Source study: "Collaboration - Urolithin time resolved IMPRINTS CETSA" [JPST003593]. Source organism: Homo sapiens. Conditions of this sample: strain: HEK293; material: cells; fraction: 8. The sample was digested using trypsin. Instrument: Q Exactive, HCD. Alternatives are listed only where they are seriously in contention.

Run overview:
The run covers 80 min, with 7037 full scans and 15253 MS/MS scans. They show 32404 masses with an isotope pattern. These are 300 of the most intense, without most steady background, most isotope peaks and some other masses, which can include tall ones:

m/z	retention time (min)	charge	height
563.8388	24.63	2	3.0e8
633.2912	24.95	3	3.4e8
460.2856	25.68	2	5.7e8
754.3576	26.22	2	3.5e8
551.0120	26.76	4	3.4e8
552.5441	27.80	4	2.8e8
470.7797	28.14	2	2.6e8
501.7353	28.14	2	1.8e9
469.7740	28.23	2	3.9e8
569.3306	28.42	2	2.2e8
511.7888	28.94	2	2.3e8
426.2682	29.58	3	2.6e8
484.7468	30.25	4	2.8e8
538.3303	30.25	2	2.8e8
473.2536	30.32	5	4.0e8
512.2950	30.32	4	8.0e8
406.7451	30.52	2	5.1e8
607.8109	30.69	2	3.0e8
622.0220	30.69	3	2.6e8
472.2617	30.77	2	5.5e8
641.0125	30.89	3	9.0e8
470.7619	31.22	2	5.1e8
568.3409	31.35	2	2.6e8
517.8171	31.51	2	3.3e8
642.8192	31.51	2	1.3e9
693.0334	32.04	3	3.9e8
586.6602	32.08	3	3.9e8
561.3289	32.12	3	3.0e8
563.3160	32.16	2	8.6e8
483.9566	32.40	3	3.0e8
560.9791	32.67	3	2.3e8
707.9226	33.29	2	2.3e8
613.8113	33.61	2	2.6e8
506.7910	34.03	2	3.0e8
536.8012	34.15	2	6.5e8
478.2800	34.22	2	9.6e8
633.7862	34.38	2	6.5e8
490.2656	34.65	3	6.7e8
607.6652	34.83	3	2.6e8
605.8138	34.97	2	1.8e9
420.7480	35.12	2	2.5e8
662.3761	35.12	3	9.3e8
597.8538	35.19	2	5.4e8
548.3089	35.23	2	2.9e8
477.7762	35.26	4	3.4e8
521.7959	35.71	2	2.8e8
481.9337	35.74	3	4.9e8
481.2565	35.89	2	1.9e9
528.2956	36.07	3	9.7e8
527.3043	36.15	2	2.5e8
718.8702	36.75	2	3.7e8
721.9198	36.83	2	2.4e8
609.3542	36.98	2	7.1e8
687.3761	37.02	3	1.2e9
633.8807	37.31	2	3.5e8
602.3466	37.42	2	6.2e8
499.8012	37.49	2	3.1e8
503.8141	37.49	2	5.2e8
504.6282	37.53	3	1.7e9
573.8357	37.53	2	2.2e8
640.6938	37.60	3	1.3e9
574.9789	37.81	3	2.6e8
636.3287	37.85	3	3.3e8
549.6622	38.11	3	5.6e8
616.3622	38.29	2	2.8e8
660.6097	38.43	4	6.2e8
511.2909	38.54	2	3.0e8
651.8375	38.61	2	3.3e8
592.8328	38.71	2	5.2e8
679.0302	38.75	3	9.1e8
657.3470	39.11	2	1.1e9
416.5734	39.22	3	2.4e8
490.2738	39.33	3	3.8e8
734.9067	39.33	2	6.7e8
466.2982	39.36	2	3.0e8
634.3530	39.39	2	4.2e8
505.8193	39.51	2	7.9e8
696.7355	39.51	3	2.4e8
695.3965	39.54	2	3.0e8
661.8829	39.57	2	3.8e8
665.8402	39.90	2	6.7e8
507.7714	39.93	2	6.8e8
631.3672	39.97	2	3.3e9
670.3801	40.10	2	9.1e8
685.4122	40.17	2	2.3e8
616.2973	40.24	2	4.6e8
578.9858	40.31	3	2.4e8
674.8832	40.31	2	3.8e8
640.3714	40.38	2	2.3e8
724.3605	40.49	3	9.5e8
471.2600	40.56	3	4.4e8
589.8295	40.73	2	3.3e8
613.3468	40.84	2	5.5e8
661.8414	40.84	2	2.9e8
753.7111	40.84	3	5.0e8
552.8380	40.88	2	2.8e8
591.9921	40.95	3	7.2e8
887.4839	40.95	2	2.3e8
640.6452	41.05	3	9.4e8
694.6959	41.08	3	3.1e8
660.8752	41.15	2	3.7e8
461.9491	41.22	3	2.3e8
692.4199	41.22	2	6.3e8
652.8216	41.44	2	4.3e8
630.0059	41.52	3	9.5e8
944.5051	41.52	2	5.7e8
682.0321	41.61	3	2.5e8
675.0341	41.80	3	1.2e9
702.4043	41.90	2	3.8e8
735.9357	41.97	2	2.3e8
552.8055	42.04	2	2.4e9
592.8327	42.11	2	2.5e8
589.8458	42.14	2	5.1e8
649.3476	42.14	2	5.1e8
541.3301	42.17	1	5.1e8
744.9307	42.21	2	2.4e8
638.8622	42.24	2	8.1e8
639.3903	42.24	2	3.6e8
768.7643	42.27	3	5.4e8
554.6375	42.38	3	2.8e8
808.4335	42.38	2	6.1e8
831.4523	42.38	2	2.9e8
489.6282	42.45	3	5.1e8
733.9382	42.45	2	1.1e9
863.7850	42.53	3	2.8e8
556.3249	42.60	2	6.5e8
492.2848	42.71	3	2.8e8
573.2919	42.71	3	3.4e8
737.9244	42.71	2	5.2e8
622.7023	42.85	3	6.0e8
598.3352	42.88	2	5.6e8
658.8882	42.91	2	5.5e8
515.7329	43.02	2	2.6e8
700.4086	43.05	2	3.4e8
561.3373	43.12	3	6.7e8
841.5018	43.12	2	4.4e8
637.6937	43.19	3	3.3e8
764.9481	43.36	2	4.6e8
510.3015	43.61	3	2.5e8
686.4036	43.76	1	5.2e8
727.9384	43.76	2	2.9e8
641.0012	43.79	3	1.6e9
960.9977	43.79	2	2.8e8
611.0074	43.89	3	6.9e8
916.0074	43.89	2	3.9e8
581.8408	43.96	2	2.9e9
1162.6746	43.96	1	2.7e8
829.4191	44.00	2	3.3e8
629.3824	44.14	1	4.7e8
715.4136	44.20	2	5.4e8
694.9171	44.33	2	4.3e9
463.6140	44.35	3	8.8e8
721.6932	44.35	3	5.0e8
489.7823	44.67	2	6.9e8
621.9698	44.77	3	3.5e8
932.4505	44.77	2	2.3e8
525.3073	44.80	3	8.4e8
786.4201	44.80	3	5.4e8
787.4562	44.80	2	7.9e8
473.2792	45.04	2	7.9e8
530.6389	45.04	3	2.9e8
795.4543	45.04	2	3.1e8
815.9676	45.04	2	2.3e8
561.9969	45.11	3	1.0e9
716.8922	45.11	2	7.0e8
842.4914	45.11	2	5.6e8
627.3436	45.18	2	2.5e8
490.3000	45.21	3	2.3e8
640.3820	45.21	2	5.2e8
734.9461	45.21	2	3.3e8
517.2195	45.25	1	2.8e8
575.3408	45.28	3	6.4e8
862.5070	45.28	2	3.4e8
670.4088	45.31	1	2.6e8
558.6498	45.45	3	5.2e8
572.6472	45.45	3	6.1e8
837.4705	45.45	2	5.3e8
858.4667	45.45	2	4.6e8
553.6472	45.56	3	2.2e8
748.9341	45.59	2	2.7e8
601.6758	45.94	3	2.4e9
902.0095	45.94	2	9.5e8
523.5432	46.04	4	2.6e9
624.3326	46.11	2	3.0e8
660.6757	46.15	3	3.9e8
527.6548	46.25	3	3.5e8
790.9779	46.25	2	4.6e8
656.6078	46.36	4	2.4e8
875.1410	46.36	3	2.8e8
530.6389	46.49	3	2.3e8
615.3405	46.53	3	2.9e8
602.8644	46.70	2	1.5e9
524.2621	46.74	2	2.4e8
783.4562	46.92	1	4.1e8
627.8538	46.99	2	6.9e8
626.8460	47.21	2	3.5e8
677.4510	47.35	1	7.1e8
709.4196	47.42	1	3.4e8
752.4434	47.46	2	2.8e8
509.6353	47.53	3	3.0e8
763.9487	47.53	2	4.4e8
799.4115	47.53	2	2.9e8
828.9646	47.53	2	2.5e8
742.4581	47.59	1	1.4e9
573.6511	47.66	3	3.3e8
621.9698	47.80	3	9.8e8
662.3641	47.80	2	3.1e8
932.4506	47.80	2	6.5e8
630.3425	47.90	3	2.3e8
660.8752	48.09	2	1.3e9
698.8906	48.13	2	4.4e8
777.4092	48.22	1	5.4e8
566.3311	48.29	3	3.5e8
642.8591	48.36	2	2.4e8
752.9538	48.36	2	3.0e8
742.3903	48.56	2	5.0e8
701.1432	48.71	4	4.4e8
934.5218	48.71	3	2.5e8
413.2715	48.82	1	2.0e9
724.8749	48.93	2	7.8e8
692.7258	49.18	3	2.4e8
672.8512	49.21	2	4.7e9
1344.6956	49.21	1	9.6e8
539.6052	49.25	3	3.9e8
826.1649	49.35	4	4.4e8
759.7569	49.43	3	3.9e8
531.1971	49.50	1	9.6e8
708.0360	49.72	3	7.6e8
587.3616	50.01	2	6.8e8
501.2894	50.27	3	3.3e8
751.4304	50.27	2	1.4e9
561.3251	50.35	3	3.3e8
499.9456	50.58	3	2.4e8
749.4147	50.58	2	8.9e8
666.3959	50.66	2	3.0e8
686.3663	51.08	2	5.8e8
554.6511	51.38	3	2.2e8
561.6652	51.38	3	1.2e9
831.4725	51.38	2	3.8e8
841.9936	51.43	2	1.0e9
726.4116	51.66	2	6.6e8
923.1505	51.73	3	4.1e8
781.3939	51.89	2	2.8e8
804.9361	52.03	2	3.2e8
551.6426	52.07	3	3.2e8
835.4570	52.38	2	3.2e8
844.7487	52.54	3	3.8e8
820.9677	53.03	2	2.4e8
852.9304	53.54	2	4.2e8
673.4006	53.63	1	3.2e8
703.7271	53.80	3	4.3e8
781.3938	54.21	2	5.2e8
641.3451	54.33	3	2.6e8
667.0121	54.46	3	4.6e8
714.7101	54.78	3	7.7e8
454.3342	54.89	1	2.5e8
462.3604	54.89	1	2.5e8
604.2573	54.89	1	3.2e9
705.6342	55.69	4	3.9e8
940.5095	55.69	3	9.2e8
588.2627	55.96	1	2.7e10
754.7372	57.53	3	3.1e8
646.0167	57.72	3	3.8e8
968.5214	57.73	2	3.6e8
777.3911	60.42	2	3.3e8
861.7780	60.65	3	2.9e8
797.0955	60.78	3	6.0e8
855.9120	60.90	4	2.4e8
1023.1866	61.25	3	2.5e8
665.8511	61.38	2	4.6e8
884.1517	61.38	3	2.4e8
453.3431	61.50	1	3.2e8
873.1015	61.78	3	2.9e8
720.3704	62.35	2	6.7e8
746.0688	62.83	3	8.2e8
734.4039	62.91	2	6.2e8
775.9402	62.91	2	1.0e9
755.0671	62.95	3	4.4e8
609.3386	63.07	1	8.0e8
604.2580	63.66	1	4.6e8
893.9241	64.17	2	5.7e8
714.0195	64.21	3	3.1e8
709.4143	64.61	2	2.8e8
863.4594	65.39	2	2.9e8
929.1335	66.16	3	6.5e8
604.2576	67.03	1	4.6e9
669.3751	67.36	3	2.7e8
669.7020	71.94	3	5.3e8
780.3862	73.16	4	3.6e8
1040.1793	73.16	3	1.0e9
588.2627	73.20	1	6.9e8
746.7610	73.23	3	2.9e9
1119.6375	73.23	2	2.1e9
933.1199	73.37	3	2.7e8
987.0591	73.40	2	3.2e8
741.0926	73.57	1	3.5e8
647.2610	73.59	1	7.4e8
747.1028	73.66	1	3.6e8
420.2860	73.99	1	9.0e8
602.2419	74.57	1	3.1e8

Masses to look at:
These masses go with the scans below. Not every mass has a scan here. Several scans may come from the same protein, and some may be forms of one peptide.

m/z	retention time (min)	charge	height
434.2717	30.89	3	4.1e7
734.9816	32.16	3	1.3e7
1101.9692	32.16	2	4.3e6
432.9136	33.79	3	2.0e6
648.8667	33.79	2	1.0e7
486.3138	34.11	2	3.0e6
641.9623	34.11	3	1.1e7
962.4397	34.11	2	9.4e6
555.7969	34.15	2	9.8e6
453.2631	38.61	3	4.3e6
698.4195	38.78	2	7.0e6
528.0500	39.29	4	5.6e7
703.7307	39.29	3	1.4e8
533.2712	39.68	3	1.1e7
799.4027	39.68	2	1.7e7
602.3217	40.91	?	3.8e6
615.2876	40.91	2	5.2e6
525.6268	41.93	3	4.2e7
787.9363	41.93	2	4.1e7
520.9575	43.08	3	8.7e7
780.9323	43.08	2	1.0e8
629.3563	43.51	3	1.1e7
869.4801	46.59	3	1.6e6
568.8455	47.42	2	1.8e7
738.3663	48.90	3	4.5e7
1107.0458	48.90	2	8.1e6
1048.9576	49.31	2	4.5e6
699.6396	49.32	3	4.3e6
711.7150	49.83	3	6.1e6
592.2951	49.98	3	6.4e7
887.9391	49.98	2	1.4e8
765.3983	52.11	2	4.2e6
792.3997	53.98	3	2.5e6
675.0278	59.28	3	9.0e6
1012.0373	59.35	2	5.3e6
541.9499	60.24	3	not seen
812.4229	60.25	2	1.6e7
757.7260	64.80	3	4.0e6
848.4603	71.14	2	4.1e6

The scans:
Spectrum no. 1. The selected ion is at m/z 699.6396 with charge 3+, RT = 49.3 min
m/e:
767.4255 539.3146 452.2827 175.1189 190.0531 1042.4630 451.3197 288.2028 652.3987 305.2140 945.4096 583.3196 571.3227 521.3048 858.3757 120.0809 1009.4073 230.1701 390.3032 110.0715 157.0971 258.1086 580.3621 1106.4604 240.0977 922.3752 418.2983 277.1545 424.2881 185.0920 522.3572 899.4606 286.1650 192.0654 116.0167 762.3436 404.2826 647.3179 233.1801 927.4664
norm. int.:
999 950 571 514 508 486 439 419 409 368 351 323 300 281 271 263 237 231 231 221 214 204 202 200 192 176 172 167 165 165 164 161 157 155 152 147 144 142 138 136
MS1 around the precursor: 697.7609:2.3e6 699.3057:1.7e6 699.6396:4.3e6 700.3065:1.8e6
Peak labels:
ion	m/z
y_1	175.1189
y_2	288.2028
b_1	452.2827
b_2	539.3146
b_3	652.3987
b_4	767.4255
y_5-64	647.3179
y_6-64	762.3436
y_7-64	922.3752
y_8-64	1009.4073
y_9-64	1106.4604
b_2-18	521.3048
a_1	424.2881
internal-PS-28	157.0971
internal-PS	185.0920
immonium F	120.0809
tag ion	305.2140
Match: (+304.21)-FSLDC(+57.02)PSC(+57.02)DM(+15.99)M(+15.99)ELR
How sure: secure
Source protein: Cell division cycle and apoptosis regulator protein 1 (CCAR1, Q8IX12)

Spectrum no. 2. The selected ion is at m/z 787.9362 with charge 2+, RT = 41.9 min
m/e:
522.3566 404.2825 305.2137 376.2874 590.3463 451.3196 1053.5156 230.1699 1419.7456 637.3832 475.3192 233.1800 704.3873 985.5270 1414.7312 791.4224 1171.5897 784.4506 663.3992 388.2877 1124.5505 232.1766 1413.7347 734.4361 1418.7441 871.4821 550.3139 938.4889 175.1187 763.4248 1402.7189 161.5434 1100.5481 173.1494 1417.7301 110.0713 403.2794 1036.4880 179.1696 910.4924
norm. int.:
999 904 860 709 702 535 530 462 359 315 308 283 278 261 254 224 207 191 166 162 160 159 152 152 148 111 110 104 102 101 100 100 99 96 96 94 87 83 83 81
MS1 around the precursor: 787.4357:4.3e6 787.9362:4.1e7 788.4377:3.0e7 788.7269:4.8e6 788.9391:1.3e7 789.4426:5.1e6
Peak labels:
ion	m/z
y_1	451.3196
y_2	522.3566
y_3	637.3832
y_4	784.4506
y_5	871.4821
y_6	985.5270
y_7	1100.5481
y_8	1171.5897
b_1	404.2825
b_2	475.3192
b_3	590.3463
b_4	704.3873
b_5	791.4224
b_6	938.4889
b_7	1053.5156
b_8	1124.5505
b_7-17	1036.4880
a_1	376.2874
a_5	763.4248
a_6	910.4924
tag ion	305.2137
Match: (+304.21)-VADNSFDAK(+304.21)
How sure: secure
Source protein: Nucleolar and coiled-body phosphoprotein 1 (NOLC1, Q14978)

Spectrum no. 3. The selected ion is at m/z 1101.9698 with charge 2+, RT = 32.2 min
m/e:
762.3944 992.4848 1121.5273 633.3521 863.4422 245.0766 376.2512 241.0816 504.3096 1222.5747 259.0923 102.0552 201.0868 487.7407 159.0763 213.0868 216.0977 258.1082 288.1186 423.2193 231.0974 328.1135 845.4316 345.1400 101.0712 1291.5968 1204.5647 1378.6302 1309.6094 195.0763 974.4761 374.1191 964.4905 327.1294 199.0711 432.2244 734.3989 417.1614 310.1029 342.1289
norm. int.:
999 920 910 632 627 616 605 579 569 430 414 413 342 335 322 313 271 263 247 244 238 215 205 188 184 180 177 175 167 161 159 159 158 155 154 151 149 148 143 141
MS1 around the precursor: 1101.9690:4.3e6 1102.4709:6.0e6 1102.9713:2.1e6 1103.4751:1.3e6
Peak labels:
ion	m/z
b_1	376.2512
b_2	504.3096
b_3	633.3521
b_4	762.3944
b_5	863.4422
b_6	992.4848
b_7	1121.5273
b_8	1222.5747
b_9	1309.6094
y_2-18	245.0766
y_3-18	374.1191
b_5-18	845.4316
b_6-18	974.4761
b_8-18	1204.5647
b_9-18	1291.5968
b_10-18	1378.6302
a_4	734.3989
a_6	964.4905
internal-SA	159.0763
internal-AE	201.0868
internal-ET-18	213.0868
internal-SQ	216.0977
internal-ET	231.0974
internal-EE-18	241.0816
internal-QE	258.1082
internal-EE	259.0923
internal-ESA	288.1186
internal-SQE-18	327.1294
internal-SQE	345.1400
internal-ESAE	417.1614
immonium Q	101.0712
immonium E	102.0552
Match: (+304.21)-AQEETEETSSQESAEED
How sure: secure
Source protein: High mobility group protein HMGI-C (HMGA2, P52926)

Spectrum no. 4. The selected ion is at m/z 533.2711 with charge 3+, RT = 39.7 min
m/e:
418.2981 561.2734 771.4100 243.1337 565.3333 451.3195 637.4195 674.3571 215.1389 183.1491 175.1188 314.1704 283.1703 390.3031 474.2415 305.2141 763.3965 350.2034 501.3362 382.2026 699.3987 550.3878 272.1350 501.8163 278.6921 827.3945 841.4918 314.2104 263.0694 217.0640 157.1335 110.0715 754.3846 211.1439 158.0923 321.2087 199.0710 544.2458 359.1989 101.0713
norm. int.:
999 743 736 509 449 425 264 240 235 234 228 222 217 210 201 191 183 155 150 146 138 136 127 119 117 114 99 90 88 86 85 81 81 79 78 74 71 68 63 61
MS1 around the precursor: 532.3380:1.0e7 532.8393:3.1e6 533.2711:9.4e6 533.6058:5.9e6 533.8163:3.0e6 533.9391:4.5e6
Peak labels:
ion	m/z
y_1	175.1188
y_4	474.2415
y_5	561.2734
y_6	674.3571
y_7	771.4100
b_1	418.2981
b_2	565.3333
b_4	827.3945
y_1-17	158.0923
y_2-17	272.1350
y_5-17	544.2458
y_7-17	754.3846
b_2-64	501.3362
b_4-64	763.3965
a_1	390.3031
internal-PL-28	183.1491
internal-PL	211.1439
internal-M(+15.99)D	263.0694
immonium Q	101.0713
tag ion	305.2141
Match: (+304.21)-LM(+15.99)M(+15.99)DPLSGQNR
How sure: secure
Source protein: Heterogeneous nuclear ribonucleoprotein R (HNRNPR, O43390)

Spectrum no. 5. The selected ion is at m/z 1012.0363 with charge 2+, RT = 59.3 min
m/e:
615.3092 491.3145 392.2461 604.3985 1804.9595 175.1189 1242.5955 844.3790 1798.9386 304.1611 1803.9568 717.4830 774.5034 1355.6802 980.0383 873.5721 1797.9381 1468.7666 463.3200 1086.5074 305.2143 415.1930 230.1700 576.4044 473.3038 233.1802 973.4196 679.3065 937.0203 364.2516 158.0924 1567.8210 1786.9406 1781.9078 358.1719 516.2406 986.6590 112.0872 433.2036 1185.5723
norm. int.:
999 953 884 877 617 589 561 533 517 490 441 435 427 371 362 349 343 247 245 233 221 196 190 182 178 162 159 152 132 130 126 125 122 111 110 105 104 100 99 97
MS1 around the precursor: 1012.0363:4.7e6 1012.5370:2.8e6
Peak labels:
ion	m/z
y_1	175.1189
y_2	304.1611
y_3	433.2036
y_5	679.3065
b_1	392.2461
b_2	491.3145
b_3	604.3985
b_4	717.4830
b_5	774.5034
b_6	873.5721
b_7	986.6590
y_1-17	158.0924
y_3-18	415.1930
y_4-64	516.2406
y_5-64	615.3092
y_8-64	844.3790
y_9-64	973.4196
y_10-64	1086.5074
y_11-64	1185.5723
y_12-64	1242.5955
y_13-64	1355.6802
y_14-64	1468.7666
y_15-64	1567.8210
b_2-18	473.3038
a_1	364.2516
a_2	463.3200
a_3	576.4044
precursor-64^2	980.0383
immonium R-17	112.0872
tag ion	305.2143
Match: (+304.21)-SVIIGVIEGGDVM(+15.99)EER
How sure: secure
Source protein: Queuine tRNA-ribosyltransferase accessory subunit 2 (QTRT2, Q9H974)

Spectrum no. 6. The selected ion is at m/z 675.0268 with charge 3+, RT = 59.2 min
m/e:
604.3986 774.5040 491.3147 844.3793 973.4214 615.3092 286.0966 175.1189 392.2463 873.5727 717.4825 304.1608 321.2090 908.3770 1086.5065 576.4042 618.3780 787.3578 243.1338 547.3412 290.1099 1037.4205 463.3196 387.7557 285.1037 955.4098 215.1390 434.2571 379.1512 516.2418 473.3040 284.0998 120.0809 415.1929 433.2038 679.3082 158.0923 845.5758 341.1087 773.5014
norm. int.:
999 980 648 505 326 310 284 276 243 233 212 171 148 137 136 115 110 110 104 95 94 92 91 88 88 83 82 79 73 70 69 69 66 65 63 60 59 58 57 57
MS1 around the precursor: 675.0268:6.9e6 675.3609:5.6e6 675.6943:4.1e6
Same neutral mass as scan 5, in a different charge state and at about the same time. Shared peaks include that scan's b_3, b_4, b_5, b_6, y_1, y_2, y_3 and y_5.
Peak labels:
ion	m/z
y_1	175.1189
y_2	304.1608
y_3	433.2038
y_5	679.3082
y_8	908.3770
y_9	1037.4205
b_1	392.2463
b_2	491.3147
b_3	604.3986
b_4	717.4825
b_5	774.5040
b_6	873.5727
y_1-17	158.0923
y_3-18	415.1929
y_4-64	516.2418
y_5-64	615.3092
y_7-64	787.3578
y_8-64	844.3793
y_9-64	973.4214
y_10-64	1086.5065
b_2-18	473.3040
a_2	463.3196
a_3	576.4042
a_6	845.5758
internal-IE-28	215.1390
internal-IE	243.1338
Match: (+304.21)-SVIIGVIEGGDVM(+15.99)EER
How sure: secure
Source protein: Queuine tRNA-ribosyltransferase accessory subunit 2 (QTRT2, Q9H974)

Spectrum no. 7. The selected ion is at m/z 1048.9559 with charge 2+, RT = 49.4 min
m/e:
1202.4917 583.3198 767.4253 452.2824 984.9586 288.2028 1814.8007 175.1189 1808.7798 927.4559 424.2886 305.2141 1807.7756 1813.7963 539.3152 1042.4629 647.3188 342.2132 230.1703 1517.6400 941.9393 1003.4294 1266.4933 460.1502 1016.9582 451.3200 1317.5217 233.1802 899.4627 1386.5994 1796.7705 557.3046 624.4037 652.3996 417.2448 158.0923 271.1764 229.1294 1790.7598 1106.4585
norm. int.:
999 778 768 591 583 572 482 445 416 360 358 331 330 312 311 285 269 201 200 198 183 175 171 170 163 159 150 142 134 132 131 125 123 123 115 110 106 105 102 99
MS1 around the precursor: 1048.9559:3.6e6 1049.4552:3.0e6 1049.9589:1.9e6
The same neutral mass as scan 1, in a different charge state and at about the same time. Shared peaks include that scan's b_1, b_2, b_3, b_4, y_1 and y_2.
Peak labels:
ion	m/z
y_1	175.1189
y_2	288.2028
y_3	417.2448
b_1	452.2824
b_2	539.3152
b_3	652.3996
b_4	767.4253
b_5	927.4559
b_9	1386.5994
y_1-17	158.0923
y_2-17	271.1764
y_5-64	647.3188
y_9-64	1106.4585
y_10-64	1266.4933
a_1	424.2886
a_3	624.4037
a_5	899.4627
precursor-64^2	1016.9582
internal-DC(+57.02)PS	460.1502
tag ion	305.2141
Match: (+304.21)-FSLDC(+57.02)PSC(+57.02)DM(+15.99)M(+15.99)ELR
How sure: secure
Source protein: Cell division cycle and apoptosis regulator protein 1 (CCAR1, Q8IX12)

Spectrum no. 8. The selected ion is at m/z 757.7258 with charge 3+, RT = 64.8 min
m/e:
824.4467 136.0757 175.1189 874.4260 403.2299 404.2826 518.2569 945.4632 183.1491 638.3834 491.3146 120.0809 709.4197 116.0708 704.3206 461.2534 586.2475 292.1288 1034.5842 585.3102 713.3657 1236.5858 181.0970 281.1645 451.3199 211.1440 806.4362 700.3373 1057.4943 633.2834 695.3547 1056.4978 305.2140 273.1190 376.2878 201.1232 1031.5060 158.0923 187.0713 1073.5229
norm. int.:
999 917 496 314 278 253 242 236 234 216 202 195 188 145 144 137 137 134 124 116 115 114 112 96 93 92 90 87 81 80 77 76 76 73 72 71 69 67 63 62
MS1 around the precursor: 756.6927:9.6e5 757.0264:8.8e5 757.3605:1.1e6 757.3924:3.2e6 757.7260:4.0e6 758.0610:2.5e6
Peak labels:
ion	m/z
y_1	175.1189
y_3	403.2299
y_4	518.2569
y_5	633.2834
y_6	704.3206
y_8	874.4260
y_9	945.4632
y_10	1073.5229
y_11	1236.5858
b_1	404.2826
b_2	491.3146
b_3	638.3834
b_4	709.4197
b_5	824.4467
b_7	1034.5842
y_1-17	158.0923
y_2-17	273.1190
y_10-17	1056.4978
b_5-18	806.4362
a_1	376.2878
internal-PI-28	183.1491
internal-AD	187.0713
internal-PI	211.1440
internal-YQ	292.1288
immonium F	120.0809
immonium Y	136.0757
tag ion	305.2140
y_10-17 isotope	1057.4943
Match: (+304.21)-VSFADPIYQAGLADDIDR selected as M+1
How sure: secure
Source protein: Telomere-associated protein RIF1 (RIF1, Q5UIP0)

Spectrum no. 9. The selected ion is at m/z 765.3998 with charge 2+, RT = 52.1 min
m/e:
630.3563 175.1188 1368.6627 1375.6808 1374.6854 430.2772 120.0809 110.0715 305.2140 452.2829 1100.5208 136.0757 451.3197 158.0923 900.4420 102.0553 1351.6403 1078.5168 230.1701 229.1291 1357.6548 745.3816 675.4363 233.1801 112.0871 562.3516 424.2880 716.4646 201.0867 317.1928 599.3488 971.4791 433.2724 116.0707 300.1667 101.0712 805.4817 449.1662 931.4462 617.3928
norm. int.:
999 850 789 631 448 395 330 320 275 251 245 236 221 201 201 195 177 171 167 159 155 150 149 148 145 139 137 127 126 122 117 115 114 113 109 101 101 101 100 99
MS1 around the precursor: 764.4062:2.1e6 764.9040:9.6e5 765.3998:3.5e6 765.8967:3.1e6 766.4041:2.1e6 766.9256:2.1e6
Peak labels:
ion	m/z
y_1	175.1188
y_3	317.1928
y_4	430.2772
y_6	630.3563
y_7	745.3816
y_9	931.4462
y_10	1078.5168
b_1	452.2829
b_2	599.3488
b_5	900.4420
b_6	971.4791
b_7	1100.5208
y_1-17	158.0923
y_2-17	229.1291
y_3-17	300.1667
a_1	424.2880
internal-AE	201.0867
internal-FGED	449.1662
immonium E	102.0553
immonium R-17	112.0871
immonium F	120.0809
tag ion	305.2140
Match: (+304.21)-FFGEDAEIAAR
How sure: secure
Source protein: DNA mismatch repair protein Msh3 (MSH3, P20585)

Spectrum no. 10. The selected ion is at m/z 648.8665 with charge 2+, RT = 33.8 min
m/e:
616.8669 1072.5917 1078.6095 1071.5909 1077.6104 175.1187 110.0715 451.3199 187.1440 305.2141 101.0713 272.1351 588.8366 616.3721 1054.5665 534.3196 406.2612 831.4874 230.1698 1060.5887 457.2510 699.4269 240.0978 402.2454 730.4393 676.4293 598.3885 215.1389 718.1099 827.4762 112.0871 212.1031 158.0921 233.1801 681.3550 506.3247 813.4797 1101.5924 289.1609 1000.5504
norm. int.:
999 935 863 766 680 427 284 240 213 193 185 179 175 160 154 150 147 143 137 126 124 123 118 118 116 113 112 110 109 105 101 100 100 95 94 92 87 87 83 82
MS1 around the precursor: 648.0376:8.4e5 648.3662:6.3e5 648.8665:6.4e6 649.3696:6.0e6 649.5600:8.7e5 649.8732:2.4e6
Peak labels:
ion	m/z
y_1	175.1187
y_2	289.1609
y_3	402.2454
y_5	616.3721
b_1	406.2612
b_2	534.3196
b_3	681.3550
y_1-17	158.0921
y_2-17	272.1351
y_7-64	827.4762
b_4-64	730.4393
b_5-64	831.4874
a_2	506.3247
precursor-64^2	616.8669
immonium Q	101.0713
immonium R-17	112.0871
tag ion	305.2141
Match: (+304.21)-TQM(+15.99)ITINR
How sure: secure
Source protein: Cell division cycle and apoptosis regulator protein 1 (CCAR1, Q8IX12)

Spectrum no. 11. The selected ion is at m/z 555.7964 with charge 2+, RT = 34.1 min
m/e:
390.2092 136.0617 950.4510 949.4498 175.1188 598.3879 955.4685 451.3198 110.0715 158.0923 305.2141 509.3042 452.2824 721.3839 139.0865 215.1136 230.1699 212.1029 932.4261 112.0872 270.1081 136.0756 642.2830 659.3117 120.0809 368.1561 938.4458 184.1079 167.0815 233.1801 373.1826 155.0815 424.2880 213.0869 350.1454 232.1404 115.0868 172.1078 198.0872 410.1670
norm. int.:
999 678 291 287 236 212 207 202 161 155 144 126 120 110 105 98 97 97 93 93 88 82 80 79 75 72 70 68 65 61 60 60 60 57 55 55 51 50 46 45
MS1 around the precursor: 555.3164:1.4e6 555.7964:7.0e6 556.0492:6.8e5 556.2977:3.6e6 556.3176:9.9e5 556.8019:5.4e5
Peak labels:
ion	m/z
y_1	175.1188
y_2	232.1404
y_4	390.2092
y_7	659.3117
b_1	452.2824
b_2	509.3042
b_4	721.3839
y_1-17	158.0923
y_2-17	215.1136
y_4-17	373.1826
y_7-17	642.2830
a_1	424.2880
internal-GPD	270.1081
immonium R-17	112.0872
immonium F	120.0809
tag ion	305.2141
Match: (+304.21)-FGPDGTGR
How sure: secure
Source protein: A-kinase anchor protein 8 (AKAP8, O43823)

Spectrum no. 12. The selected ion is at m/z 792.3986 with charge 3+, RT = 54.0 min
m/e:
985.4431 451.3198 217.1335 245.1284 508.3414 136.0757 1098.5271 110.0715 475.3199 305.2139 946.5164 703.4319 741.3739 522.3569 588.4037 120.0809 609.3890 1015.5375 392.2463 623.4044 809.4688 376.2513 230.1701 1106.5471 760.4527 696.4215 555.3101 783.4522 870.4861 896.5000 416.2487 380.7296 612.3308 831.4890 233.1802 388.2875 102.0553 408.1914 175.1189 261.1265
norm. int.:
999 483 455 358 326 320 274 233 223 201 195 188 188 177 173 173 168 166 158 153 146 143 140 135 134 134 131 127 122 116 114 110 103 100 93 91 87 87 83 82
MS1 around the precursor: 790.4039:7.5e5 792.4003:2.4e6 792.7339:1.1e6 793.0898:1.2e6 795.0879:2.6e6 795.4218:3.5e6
Peak labels:
ion	m/z
y_1	451.3198
y_2	508.3414
y_3	609.3890
y_4	696.4215
y_5	783.4522
y_6	870.4861
b_1	392.2463
b_2	555.3101
b_3	612.3308
b_4	741.3739
b_6	985.4431
b_7	1098.5271
y_7-18	1015.5375
internal-PF-28	217.1335
internal-PF	245.1284
internal-PFY	408.1914
immonium E	102.0553
immonium F	120.0809
immonium Y	136.0757
tag ion	305.2139
Match: (+304.21)-SYGEEDIPFYSSSTGK(+304.21)
How sure: secure
Source protein: Histone-lysine N-methyltransferase 2A (KMT2A, Q03164)

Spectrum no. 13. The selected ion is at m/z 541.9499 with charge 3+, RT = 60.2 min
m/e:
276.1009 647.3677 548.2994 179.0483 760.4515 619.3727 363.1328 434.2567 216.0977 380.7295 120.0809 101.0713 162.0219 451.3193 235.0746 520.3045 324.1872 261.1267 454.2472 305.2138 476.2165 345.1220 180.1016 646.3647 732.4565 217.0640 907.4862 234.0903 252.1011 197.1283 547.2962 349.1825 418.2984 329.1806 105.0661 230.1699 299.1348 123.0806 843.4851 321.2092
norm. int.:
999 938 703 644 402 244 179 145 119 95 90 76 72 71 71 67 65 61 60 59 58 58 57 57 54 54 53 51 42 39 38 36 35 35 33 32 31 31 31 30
Peak labels:
ion	m/z
y_1	179.0483
y_2	276.1009
b_1	434.2567
b_2	548.2994
b_3	647.3677
b_4	760.4515
b_5	907.4862
b_5-64	843.4851
a_2	520.3045
a_3	619.3727
a_4	732.4565
internal-SQ	216.0977
internal-M(+15.99)S-18	217.0640
internal-M(+15.99)S	235.0746
internal-IM(+15.99)	261.1267
internal-SQI	329.1806
internal-M(+15.99)SQ-18	345.1220
internal-M(+15.99)SQ	363.1328
internal-IM(+15.99)SQ	476.2165
immonium Q	101.0713
tag ion	305.2138
Match: (+304.21)-ENVIM(+15.99)SQILPC(+57.02)
How sure: secure
Source protein: Serine/threonine-protein phosphatase 2A 65 kDa regulatory subunit A alpha isoform (PPP2R1A, P30153)

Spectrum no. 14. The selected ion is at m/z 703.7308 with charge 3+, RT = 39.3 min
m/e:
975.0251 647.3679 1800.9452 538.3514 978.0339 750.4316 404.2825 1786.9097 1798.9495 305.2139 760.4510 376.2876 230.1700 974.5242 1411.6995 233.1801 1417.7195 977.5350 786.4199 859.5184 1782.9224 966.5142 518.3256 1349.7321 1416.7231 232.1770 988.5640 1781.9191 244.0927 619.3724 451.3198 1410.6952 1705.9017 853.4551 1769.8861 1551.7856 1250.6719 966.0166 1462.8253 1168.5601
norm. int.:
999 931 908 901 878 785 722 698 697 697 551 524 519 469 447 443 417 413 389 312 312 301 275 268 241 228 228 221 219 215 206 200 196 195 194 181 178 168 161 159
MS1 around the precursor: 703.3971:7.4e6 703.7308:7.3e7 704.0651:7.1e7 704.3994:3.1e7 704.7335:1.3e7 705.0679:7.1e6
Peak labels:
ion	m/z
y_1	451.3198
y_2	538.3514
y_4	750.4316
y_8	1250.6719
y_9	1349.7321
y_10	1462.8253
y_12	1705.9017
y_12^2	853.4551
b_1	404.2825
b_2	518.3256
b_3	647.3679
b_4	760.4510
b_5	859.5184
b_6	988.5640
b_11^2	786.4199
a_1	376.2876
a_3	619.3724
internal-NE	244.0927
tag ion	305.2139
Match: (+304.21)-VNEIVETNRPDSK(+304.21)
How sure: secure
Source protein: 26S proteasome non-ATPase regulatory subunit 6 (PSMD6, Q15008)

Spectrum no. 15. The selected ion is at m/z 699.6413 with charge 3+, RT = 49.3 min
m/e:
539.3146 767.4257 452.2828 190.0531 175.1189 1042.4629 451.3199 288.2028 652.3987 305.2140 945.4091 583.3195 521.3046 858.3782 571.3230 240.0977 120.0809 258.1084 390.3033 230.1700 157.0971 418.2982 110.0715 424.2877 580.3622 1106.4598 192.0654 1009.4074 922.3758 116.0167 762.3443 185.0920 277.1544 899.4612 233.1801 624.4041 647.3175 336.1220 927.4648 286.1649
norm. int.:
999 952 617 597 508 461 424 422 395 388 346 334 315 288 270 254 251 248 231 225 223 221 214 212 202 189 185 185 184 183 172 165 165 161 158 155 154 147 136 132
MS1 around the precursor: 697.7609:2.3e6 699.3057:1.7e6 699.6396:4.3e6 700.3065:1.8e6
The same neutral mass as scan 7, in a different charge state and at about the same time. Recurring here: scan 7's b_1, b_2, b_3, b_4, b_5, y_1 and y_2.
Peak labels:
ion	m/z
y_1	175.1189
y_2	288.2028
b_1	452.2828
b_2	539.3146
b_3	652.3987
b_4	767.4257
b_5	927.4648
y_5-64	647.3175
y_6-64	762.3443
y_7-64	922.3758
y_8-64	1009.4074
y_9-64	1106.4598
b_2-18	521.3046
a_1	424.2877
a_3	624.4041
a_5	899.4612
internal-PS-28	157.0971
internal-PS	185.0920
immonium F	120.0809
tag ion	305.2140
Match: (+304.21)-FSLDC(+57.02)PSC(+57.02)DM(+15.99)M(+15.99)ELR
How sure: secure
Source protein: Cell division cycle and apoptosis regulator protein 1 (CCAR1, Q8IX12)

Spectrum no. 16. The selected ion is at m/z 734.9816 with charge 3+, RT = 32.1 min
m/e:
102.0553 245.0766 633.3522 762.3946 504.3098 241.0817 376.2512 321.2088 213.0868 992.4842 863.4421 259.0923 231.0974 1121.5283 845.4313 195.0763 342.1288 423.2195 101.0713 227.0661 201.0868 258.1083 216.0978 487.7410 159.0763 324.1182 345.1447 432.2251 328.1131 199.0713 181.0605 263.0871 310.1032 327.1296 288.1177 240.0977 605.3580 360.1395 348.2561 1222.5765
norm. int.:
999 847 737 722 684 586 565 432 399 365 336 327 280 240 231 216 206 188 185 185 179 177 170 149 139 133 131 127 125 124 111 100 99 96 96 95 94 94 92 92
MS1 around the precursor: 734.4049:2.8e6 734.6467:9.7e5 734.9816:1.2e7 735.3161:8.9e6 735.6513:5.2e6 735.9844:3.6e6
Same neutral mass as scan 3, at another charge and at about the same time. Recurring here: scan 3's b_1, b_2, b_3, b_4, b_5, b_6, b_7 and b_8.
Peak labels:
ion	m/z
y_2	263.0871
b_1	376.2512
b_2	504.3098
b_3	633.3522
b_4	762.3946
b_5	863.4421
b_6	992.4842
b_7	1121.5283
b_8	1222.5765
y_2-18	245.0766
b_5-18	845.4313
a_1	348.2561
a_3	605.3580
internal-SA	159.0763
internal-AE	201.0868
internal-ET-18	213.0868
internal-SQ	216.0978
internal-ET	231.0974
internal-QE-18	240.0977
internal-EE-18	241.0817
internal-QE	258.1083
internal-EE	259.0923
internal-ESA	288.1177
internal-EET-18	342.1288
internal-EET	360.1395
immonium Q	101.0713
immonium E	102.0553
Match: (+304.21)-AQEETEETSSQESAEED
How sure: secure
Source protein: High mobility group protein HMGI-C (HMGA2, P52926)

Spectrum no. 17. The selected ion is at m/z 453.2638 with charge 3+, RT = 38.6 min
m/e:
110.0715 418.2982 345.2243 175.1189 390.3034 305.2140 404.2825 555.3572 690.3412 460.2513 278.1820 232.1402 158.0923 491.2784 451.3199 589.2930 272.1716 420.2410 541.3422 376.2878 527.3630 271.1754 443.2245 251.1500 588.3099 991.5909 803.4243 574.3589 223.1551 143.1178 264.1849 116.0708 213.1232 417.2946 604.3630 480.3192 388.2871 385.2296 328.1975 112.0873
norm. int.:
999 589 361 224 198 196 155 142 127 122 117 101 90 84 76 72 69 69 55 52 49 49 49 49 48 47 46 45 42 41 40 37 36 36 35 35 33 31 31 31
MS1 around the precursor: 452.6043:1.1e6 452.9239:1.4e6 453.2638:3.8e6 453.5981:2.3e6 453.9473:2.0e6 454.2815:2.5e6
Peak labels:
ion	m/z
y_1	175.1189
y_3	345.2243
y_4	460.2513
y_5	589.2930
y_6	690.3412
y_7	803.4243
b_1	418.2982
b_2	555.3572
b_2^2	278.1820
y_1-17	158.0923
y_2-17	271.1754
y_3-17	328.1975
y_4-17	443.2245
a_1	390.3034
a_2	527.3630
internal-HL-28	223.1551
internal-HL	251.1500
immonium H	110.0715
immonium R-17	112.0873
tag ion	305.2140
Match: (+304.21)-IHLTEN(+0.98)GIR
How sure: secure
Source protein: Leucine--tRNA ligase, cytoplasmic (LARS1, Q9P2J5)

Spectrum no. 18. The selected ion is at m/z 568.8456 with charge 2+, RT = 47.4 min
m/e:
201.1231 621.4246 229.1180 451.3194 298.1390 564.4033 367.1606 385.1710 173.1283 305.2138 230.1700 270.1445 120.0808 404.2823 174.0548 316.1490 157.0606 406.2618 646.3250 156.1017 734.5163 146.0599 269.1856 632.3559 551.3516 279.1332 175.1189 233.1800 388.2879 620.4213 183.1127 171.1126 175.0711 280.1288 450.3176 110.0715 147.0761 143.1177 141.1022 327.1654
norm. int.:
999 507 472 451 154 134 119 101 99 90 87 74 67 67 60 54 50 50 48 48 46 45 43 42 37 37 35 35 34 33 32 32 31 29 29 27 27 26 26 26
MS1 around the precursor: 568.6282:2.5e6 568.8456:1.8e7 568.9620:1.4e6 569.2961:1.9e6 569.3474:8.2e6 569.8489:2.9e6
Peak labels:
ion	m/z
y_1	451.3194
y_2	564.4033
y_3	621.4246
b_2	229.1180
b_3	316.1490
b_3-18	298.1390
b_4-18	385.1710
a_2	201.1231
internal-IG-28	143.1177
internal-SS-28	147.0761
internal-SS-18	157.0606
internal-IG	171.1126
internal-SS	175.0711
tag ion	305.2138
Match: DISSIGLK(+304.21)
How sure: secure
Source protein: Cullin-associated NEDD8-dissociated protein 1 (CAND1, Q86VP6)

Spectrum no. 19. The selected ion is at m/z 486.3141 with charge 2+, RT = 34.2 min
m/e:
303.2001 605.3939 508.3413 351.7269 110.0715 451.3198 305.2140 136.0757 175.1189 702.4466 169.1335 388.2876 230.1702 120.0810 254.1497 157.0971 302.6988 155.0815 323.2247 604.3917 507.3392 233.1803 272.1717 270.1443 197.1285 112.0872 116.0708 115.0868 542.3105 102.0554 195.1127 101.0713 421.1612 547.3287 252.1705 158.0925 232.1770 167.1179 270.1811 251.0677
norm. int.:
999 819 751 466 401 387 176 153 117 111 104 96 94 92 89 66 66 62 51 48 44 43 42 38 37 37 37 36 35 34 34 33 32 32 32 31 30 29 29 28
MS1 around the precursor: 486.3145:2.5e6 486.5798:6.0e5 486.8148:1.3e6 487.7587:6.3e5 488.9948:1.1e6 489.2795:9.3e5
Peak labels:
ion	m/z
y_1	451.3198
y_2	508.3413
y_3	605.3939
y_4	702.4466
y_4^2	351.7269
b_2	157.0971
b_3	270.1811
b_3-18	252.1705
internal-PG	155.0815
internal-PP-28	167.1179
internal-PP	195.1127
tag ion	305.2140
Match: VGLPPGK(+304.21)
How sure: probable
Source protein: Nucleolar and coiled-body phosphoprotein 1 (NOLC1, Q14978)

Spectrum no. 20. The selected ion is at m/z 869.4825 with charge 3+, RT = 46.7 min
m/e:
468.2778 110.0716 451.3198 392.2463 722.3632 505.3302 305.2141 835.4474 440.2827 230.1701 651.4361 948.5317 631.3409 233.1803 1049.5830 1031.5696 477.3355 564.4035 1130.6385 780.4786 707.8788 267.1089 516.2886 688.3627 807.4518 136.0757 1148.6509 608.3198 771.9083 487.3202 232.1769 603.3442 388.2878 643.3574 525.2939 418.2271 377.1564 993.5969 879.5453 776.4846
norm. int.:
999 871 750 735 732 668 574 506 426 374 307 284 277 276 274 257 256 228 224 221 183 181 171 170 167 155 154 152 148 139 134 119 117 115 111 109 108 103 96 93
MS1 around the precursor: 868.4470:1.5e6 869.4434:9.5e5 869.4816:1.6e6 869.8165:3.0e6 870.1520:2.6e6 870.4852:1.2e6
Peak labels:
ion	m/z
y_1	451.3198
y_2	564.4035
y_3	651.4361
y_4	780.4786
y_5	879.5453
y_6	993.5969
b_1	392.2463
b_3	608.3198
b_4	722.3632
b_5	835.4474
b_6	948.5317
b_7	1049.5830
b_8	1148.6509
b_9^2	643.3574
b_10^2	707.8788
b_11^2	771.9083
b_7-18	1031.5696
b_8-18	1130.6385
a_5	807.4518
internal-HE	267.1089
immonium H	110.0716
tag ion	305.2141
Match: (+304.21)-SSENILTVHEQANVESLK(+304.21)
How sure: secure
Source protein: Deoxynucleotidyltransferase terminal-interacting protein 2 (DNTTIP2, Q5QJE6)

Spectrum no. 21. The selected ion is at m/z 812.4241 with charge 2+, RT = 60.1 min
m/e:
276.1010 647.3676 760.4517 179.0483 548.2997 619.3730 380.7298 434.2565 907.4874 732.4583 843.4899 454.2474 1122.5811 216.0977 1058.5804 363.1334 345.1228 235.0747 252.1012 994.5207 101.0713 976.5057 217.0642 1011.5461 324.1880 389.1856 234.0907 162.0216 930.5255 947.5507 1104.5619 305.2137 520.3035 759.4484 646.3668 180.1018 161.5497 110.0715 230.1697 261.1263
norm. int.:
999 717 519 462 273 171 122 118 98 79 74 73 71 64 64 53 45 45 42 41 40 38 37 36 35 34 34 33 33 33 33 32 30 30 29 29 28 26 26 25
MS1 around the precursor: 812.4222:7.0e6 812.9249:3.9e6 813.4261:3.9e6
The same neutral mass as scan 13, in a different charge state and at about the same time. Recurring here: that scan's b_1, b_2, b_3, b_4, b_5, y_1 and y_2.
Peak labels:
ion	m/z
y_1	179.0483
y_2	276.1010
y_3	389.1856
b_1	434.2565
b_2	548.2997
b_3	647.3676
b_4	760.4517
b_5	907.4874
b_6	994.5207
b_7	1122.5811
b_5-64	843.4899
b_6-64	930.5255
b_6-18	976.5057
b_7-64	1058.5804
b_7-18	1104.5619
a_2	520.3035
a_3	619.3730
a_4	732.4583
internal-SQ	216.0977
internal-M(+15.99)S-18	217.0642
internal-M(+15.99)S	235.0747
internal-IM(+15.99)	261.1263
internal-M(+15.99)SQ-18	345.1228
internal-M(+15.99)SQ	363.1334
immonium Q	101.0713
tag ion	305.2137
Match: (+304.21)-ENVIM(+15.99)SQILPC(+57.02)
How sure: secure
Source protein: Serine/threonine-protein phosphatase 2A 65 kDa regulatory subunit A alpha isoform (PPP2R1A, P30153)

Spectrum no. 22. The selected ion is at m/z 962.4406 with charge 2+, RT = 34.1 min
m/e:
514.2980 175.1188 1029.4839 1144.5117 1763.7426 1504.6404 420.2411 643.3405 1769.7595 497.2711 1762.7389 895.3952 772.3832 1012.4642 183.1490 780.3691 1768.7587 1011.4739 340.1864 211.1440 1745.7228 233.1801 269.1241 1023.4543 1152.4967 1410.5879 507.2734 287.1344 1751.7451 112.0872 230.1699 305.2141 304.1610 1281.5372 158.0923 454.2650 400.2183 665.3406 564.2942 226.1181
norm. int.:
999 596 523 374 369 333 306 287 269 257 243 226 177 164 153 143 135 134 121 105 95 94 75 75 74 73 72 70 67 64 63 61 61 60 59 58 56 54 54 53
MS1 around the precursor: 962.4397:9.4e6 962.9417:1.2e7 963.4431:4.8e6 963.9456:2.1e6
Peak labels:
ion	m/z
y_1	175.1188
y_2	304.1610
y_4	514.2980
y_5	643.3405
y_6	772.3832
y_8	1029.4839
y_9	1144.5117
y_13	1504.6404
b_1	420.2411
b_2	507.2734
b_3	564.2942
b_4	665.3406
b_5	780.3691
b_6	895.3952
b_7	1023.4543
b_8	1152.4967
b_9	1281.5372
b_10	1410.5879
y_1-17	158.0923
y_2-17	287.1344
y_3-17	400.2183
y_4-17	497.2711
y_8-18	1011.4739
y_8-17	1012.4642
internal-PL-28	183.1490
internal-PL	211.1440
internal-EPL	340.1864
immonium R-17	112.0872
tag ion	305.2141
Match: (+304.21)-DSGTDDQEEEPLER
How sure: secure
Source protein: Ribonuclease H2 subunit C (RNASEH2C, Q8TDP1)

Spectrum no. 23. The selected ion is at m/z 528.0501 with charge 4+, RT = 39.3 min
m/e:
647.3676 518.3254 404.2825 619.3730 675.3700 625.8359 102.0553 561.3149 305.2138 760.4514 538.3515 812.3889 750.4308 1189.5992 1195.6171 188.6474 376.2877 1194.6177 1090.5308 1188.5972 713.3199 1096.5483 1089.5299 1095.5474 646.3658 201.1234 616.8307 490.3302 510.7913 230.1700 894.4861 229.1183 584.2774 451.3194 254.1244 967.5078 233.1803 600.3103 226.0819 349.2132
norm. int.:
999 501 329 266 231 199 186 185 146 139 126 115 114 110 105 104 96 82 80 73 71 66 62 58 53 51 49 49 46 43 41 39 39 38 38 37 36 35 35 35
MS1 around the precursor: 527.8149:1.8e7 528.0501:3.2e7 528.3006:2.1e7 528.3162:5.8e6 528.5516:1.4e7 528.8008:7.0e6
Same neutral mass as scan 14, in a different charge state and at about the same time. Shared peaks include scan 14's b_1, b_2, b_3, b_4, y_1, y_2 and y_4.
Peak labels:
ion	m/z
y_1	451.3194
y_2	538.3515
y_4	750.4308
y_6^2	510.7913
y_7^2	561.3149
y_8^2	625.8359
y_9^2	675.3700
b_1	404.2825
b_2	518.3254
b_3	647.3676
b_4	760.4514
y_8-18^2	616.8307
a_1	376.2877
a_2	490.3302
a_3	619.3730
internal-VE-28	201.1234
internal-VE	229.1183
immonium E	102.0553
tag ion	305.2138
Match: (+304.21)-VNEIVETNRPDSK(+304.21)
How sure: secure
Source protein: 26S proteasome non-ATPase regulatory subunit 6 (PSMD6, Q15008)

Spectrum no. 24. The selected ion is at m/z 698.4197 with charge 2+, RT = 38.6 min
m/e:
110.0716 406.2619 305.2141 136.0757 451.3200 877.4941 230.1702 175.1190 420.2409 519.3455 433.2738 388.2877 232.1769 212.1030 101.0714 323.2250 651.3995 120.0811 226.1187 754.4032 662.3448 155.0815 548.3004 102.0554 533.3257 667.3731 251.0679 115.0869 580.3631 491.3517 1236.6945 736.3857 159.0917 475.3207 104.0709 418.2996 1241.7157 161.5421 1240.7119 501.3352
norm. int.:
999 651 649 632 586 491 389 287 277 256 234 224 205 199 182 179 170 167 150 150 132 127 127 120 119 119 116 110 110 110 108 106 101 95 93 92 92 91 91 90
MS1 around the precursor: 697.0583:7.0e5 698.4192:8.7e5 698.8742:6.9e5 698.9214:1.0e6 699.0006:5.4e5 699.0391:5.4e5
Peak labels:
ion	m/z
y_1	451.3200
y_2	580.3631
y_3	651.3995
y_5	877.4941
b_1	406.2619
b_2	519.3455
b_2-18	501.3352
a_2	491.3517
immonium E	102.0554
tag ion	305.2141
Match: (+304.21)-TIPEAEK(+304.21)
How sure: secure
Source protein: Cullin-associated NEDD8-dissociated protein 1 (CAND1, Q86VP6)

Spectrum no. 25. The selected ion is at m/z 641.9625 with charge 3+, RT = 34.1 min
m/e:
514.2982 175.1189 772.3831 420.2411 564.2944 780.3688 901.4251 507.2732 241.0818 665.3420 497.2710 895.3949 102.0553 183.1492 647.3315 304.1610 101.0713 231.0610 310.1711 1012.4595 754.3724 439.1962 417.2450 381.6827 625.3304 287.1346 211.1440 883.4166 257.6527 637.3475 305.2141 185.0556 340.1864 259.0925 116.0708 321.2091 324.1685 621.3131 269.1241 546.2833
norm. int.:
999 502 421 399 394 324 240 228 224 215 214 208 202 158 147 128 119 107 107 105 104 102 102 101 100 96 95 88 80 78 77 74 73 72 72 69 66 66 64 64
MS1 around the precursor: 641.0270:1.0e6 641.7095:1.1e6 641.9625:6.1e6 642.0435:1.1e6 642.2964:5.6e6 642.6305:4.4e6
The same neutral mass as scan 22, at another charge and at about the same time. Shared peaks include scan 22's b_3, b_4, b_5, b_6, y_1, y_2, y_4 and y_6.
Peak labels:
ion	m/z
y_1	175.1189
y_2	304.1610
y_3	417.2450
y_4	514.2982
y_4^2	257.6527
y_6	772.3831
y_7	901.4251
b_1	420.2411
b_2	507.2732
b_3	564.2944
b_4	665.3420
b_5	780.3688
b_6	895.3949
y_2-17	287.1346
y_4-17	497.2710
y_5-18	625.3304
y_6-18	754.3724
y_7-18	883.4166
y_8-17	1012.4595
b_3-18	546.2833
b_4-18	647.3315
a_4	637.3475
internal-PL-28	183.1492
internal-PL	211.1440
internal-DD	231.0610
internal-EE-18	241.0818
internal-EE	259.0925
internal-EPL	340.1864
immonium Q	101.0713
immonium E	102.0553
tag ion	305.2141
Match: (+304.21)-DSGTDDQEEEPLER
How sure: secure
Source protein: Ribonuclease H2 subunit C (RNASEH2C, Q8TDP1)

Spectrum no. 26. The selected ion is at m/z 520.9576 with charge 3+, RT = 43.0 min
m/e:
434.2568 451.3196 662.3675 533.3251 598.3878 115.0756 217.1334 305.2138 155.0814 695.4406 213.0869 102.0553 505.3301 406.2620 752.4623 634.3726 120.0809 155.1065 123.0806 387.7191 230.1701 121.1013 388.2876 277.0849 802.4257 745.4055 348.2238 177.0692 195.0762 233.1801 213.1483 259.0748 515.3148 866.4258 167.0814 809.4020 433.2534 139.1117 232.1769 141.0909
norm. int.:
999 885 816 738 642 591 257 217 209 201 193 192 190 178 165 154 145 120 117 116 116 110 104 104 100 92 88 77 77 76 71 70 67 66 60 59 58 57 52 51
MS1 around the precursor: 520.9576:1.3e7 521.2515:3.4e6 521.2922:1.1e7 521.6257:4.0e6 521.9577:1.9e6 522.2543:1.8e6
Peak labels:
ion	m/z
y_1	451.3196
y_2	598.3878
y_3	695.4406
y_3^2	348.2238
y_4	752.4623
b_1	434.2568
b_2	533.3251
b_3	662.3675
b_4	809.4020
b_5	866.4258
b_2-18	515.3148
b_4-64	745.4055
b_5-64	802.4257
a_1	406.2620
a_2	505.3301
a_3	634.3726
internal-GP	155.0814
internal-EM(+15.99)-18	259.0748
internal-EM(+15.99)	277.0849
immonium E	102.0553
immonium F	120.0809
tag ion	305.2138
Match: (+304.21)-EVEM(+15.99)GPFK(+304.21)
How sure: secure
Source protein: Cullin-associated NEDD8-dissociated protein 1 (CAND1, Q86VP6) (or a close relative)

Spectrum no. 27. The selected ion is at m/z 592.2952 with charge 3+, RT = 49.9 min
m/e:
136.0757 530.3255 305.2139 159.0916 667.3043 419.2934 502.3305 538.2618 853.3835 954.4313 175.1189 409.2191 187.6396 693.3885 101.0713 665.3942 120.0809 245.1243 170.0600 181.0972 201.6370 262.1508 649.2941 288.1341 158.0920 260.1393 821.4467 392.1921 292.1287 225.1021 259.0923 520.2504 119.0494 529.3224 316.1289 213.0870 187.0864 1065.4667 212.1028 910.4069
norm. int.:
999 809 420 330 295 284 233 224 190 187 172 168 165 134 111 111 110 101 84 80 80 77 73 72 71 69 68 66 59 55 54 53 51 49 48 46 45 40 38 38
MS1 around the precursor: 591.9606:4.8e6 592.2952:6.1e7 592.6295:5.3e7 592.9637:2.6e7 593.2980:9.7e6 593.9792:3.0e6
Peak labels:
ion	m/z
y_1	175.1189
y_2	262.1508
y_3	409.2191
y_4	538.2618
y_5	667.3043
y_6	853.3835
y_7	954.4313
b_2	530.3255
b_3	693.3885
b_4	821.4467
y_1-17	158.0920
y_2-17	245.1243
y_3-17	392.1921
y_4-18	520.2504
y_5-18	649.2941
y_8-17	1065.4667
a_2	502.3305
a_3	665.3942
internal-EE	259.0923
internal-TW-28	260.1393
internal-TW	288.1341
internal-QY	292.1287
internal-WE	316.1289
immonium Q	101.0713
immonium F	120.0809
immonium Y	136.0757
immonium W	159.0916
tag ion	305.2139
Match: (+304.21)-PQYQTWEEFSR
How sure: secure
Source protein: Signal recognition particle 9 kDa protein (SRP9, P49458)

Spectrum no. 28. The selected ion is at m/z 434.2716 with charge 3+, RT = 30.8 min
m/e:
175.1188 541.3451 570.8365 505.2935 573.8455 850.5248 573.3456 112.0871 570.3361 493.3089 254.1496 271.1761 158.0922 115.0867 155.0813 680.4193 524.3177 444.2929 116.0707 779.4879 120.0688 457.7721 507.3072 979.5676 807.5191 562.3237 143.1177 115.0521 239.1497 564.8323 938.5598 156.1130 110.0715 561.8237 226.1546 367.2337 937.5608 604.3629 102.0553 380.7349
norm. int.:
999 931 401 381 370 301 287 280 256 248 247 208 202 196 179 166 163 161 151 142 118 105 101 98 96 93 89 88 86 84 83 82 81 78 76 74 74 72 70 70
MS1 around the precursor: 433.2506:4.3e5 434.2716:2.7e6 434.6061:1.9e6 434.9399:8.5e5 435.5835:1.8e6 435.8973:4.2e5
Peak labels:
ion	m/z
y_1	175.1188
y_4	444.2929
y_5	541.3451
y_5^2	271.1761
b_2	505.2935
b_3	604.3629
b_4^2	380.7349
b_6^2	457.7721
b_7^2	507.3072
y_1-17	158.0922
y_5-17	524.3177
y_6-17	680.4193
y_7-17	779.4879
y_8-17	850.5248
internal-PG	155.0813
internal-PGV	254.1496
internal-PGVL	367.2337
immonium E	102.0553
immonium R-17	112.0871
Match: (+304.21)-EAVRPGVLR
How sure: secure
Source protein: 2-aminoethanethiol dioxygenase (ADO, Q96SZ5)

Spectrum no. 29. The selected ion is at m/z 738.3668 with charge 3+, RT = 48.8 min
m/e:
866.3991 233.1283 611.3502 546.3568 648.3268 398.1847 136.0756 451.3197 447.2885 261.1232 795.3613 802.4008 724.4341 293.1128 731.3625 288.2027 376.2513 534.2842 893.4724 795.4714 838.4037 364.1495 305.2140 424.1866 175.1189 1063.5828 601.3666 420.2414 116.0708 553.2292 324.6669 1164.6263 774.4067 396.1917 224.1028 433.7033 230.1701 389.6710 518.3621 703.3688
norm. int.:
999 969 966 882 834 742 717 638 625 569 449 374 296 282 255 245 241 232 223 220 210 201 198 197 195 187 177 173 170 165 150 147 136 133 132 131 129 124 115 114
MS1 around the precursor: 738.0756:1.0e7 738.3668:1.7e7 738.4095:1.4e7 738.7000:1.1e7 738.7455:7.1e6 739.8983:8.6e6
Peak labels:
ion	m/z
y_1	451.3197
y_2	611.3502
y_3	724.4341
y_4	795.4714
b_1	420.2414
b_2	534.2842
b_3	648.3268
b_4	795.3613
b_5	866.3991
b_4-64	731.3625
b_5-64	802.4008
a_5	838.4037
internal-YEA	364.1495
internal-PYY	424.1866
internal-PYYE	553.2292
immonium Y	136.0756
tag ion	305.2140
Match: (+304.21)-DNNM(+15.99)APYYEALC(+57.02)K(+304.21)
How sure: secure
Source protein: 26S proteasome non-ATPase regulatory subunit 6 (PSMD6, Q15008)

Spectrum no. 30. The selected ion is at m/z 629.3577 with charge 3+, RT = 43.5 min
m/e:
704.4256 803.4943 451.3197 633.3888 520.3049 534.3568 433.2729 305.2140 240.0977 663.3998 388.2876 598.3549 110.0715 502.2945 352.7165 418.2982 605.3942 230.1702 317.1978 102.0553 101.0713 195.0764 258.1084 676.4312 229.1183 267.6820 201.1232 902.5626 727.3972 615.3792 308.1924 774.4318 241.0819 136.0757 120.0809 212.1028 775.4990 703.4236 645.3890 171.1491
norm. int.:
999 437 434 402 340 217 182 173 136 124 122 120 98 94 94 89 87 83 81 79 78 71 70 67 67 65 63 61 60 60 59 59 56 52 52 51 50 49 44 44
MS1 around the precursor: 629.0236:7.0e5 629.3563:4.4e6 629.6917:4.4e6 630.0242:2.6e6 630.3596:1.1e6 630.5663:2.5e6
Peak labels:
ion	m/z
y_1	451.3197
y_2	598.3549
y_3	727.3972
b_1	433.2729
b_2	520.3049
b_3	633.3888
b_4	704.4256
b_5	803.4943
b_6	902.5626
y_2-64	534.3568
y_3-64	663.3998
b_2-18	502.2945
b_3-18	615.3792
a_3	605.3942
a_4	676.4312
a_5	775.4990
internal-SL	201.1232
internal-VE	229.1183
internal-EQ-18	240.0977
internal-EQ	258.1084
immonium Q	101.0713
immonium E	102.0553
tag ion	305.2140
Match: (+304.21)-QSLAVVEQEM(+15.99)K(+304.21)
How sure: secure
Source protein: 26S proteasome non-ATPase regulatory subunit 6 (PSMD6, Q15008)

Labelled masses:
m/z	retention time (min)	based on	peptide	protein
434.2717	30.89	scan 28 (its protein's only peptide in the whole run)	(+304.21)-EAVRPGVLR	ADO (rests on one peptide)
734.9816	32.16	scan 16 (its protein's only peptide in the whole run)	(+304.21)-AQEETEETSSQESAEED	HMGA2 (rests on one peptide)
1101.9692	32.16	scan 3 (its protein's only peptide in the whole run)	(+304.21)-AQEETEETSSQESAEED	HMGA2 (rests on one peptide)
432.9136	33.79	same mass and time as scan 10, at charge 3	(+304.21)-TQM(+15.99)ITINR	CCAR1
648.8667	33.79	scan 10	(+304.21)-TQM(+15.99)ITINR	CCAR1
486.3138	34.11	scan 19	VGLPPGK(+304.21)	NOLC1
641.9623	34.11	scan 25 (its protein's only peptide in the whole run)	(+304.21)-DSGTDDQEEEPLER	RNASEH2C (rests on one peptide)
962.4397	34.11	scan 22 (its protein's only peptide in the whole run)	(+304.21)-DSGTDDQEEEPLER	RNASEH2C (rests on one peptide)
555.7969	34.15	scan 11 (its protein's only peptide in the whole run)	(+304.21)-FGPDGTGR	AKAP8 (rests on one peptide)
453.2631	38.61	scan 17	(+304.21)-IHLTEN(+0.98)GIR	LARS1
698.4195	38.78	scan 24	(+304.21)-TIPEAEK(+304.21)	CAND1
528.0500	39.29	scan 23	(+304.21)-VNEIVETNRPDSK(+304.21)	PSMD6
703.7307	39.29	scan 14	(+304.21)-VNEIVETNRPDSK(+304.21)	PSMD6
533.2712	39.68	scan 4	(+304.21)-LM(+15.99)M(+15.99)DPLSGQNR	HNRNPR
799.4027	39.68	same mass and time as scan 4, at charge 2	(+304.21)-LM(+15.99)M(+15.99)DPLSGQNR	HNRNPR
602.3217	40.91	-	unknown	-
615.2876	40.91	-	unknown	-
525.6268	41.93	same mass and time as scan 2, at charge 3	(+304.21)-VADNSFDAK(+304.21)	NOLC1
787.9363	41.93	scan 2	(+304.21)-VADNSFDAK(+304.21)	NOLC1
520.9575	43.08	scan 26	(+304.21)-EVEM(+15.99)GPFK(+304.21)	CAND1 (or a close relative)
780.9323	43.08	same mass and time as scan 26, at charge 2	(+304.21)-EVEM(+15.99)GPFK(+304.21)	CAND1 (or a close relative)
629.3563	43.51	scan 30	(+304.21)-QSLAVVEQEM(+15.99)K(+304.21)	PSMD6
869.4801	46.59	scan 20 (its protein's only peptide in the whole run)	(+304.21)-SSENILTVHEQANVESLK(+304.21)	DNTTIP2 (rests on one peptide)
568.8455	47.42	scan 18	DISSIGLK(+304.21)	CAND1
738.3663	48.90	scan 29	(+304.21)-DNNM(+15.99)APYYEALC(+57.02)K(+304.21)	PSMD6
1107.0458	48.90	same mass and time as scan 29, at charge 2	(+304.21)-DNNM(+15.99)APYYEALC(+57.02)K(+304.21)	PSMD6
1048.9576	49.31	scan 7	(+304.21)-FSLDC(+57.02)PSC(+57.02)DM(+15.99)M(+15.99)ELR	CCAR1
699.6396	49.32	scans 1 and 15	(+304.21)-FSLDC(+57.02)PSC(+57.02)DM(+15.99)M(+15.99)ELR	CCAR1
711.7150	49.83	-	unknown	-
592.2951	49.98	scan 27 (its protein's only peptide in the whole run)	(+304.21)-PQYQTWEEFSR	SRP9 (rests on one peptide)
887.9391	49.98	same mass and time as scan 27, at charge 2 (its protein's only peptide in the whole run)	(+304.21)-PQYQTWEEFSR	SRP9 (rests on one peptide)
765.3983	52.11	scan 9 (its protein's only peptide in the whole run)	(+304.21)-FFGEDAEIAAR	MSH3 (rests on one peptide)
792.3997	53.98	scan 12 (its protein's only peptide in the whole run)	(+304.21)-SYGEEDIPFYSSSTGK(+304.21)	KMT2A (rests on one peptide)
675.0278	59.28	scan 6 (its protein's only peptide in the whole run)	(+304.21)-SVIIGVIEGGDVM(+15.99)EER	QTRT2 (rests on one peptide)
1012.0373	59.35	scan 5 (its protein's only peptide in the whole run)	(+304.21)-SVIIGVIEGGDVM(+15.99)EER	QTRT2 (rests on one peptide)
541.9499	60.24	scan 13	(+304.21)-ENVIM(+15.99)SQILPC(+57.02)	PPP2R1A
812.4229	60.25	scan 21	(+304.21)-ENVIM(+15.99)SQILPC(+57.02)	PPP2R1A
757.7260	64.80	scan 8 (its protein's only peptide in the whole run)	(+304.21)-VSFADPIYQAGLADDIDR selected as M+1	RIF1 (rests on one peptide)
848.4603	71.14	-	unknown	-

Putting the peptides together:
- Scans 1, 7, 10 and 15: 2 peptides of Cell division cycle and apoptosis regulator protein 1 (CCAR1, Q8IX12). These scans cover residues 369-382 and 916-923 of its 1150 residues.
- Scans 2 and 19: 2 peptides of Nucleolar and coiled-body phosphoprotein 1 (NOLC1, Q14978). These scans cover residues 112-118 and 639-647 of its 699 residues.
- Scans 14, 23, 29 and 30: 3 peptides of 26S proteasome non-ATPase regulatory subunit 6 (PSMD6, Q15008). These scans cover residues 47-59, 273-283 and 350-362 of its 389 residues.
- Scans 18, 24 and 26: 3 peptides of Cullin-associated NEDD8-dissociated protein 1 (CAND1, Q86VP6). These scans cover residues 104-111, 1065-1072 and 1185-1191 of its 1230 residues. 1 of the peptides could also come from a close relative.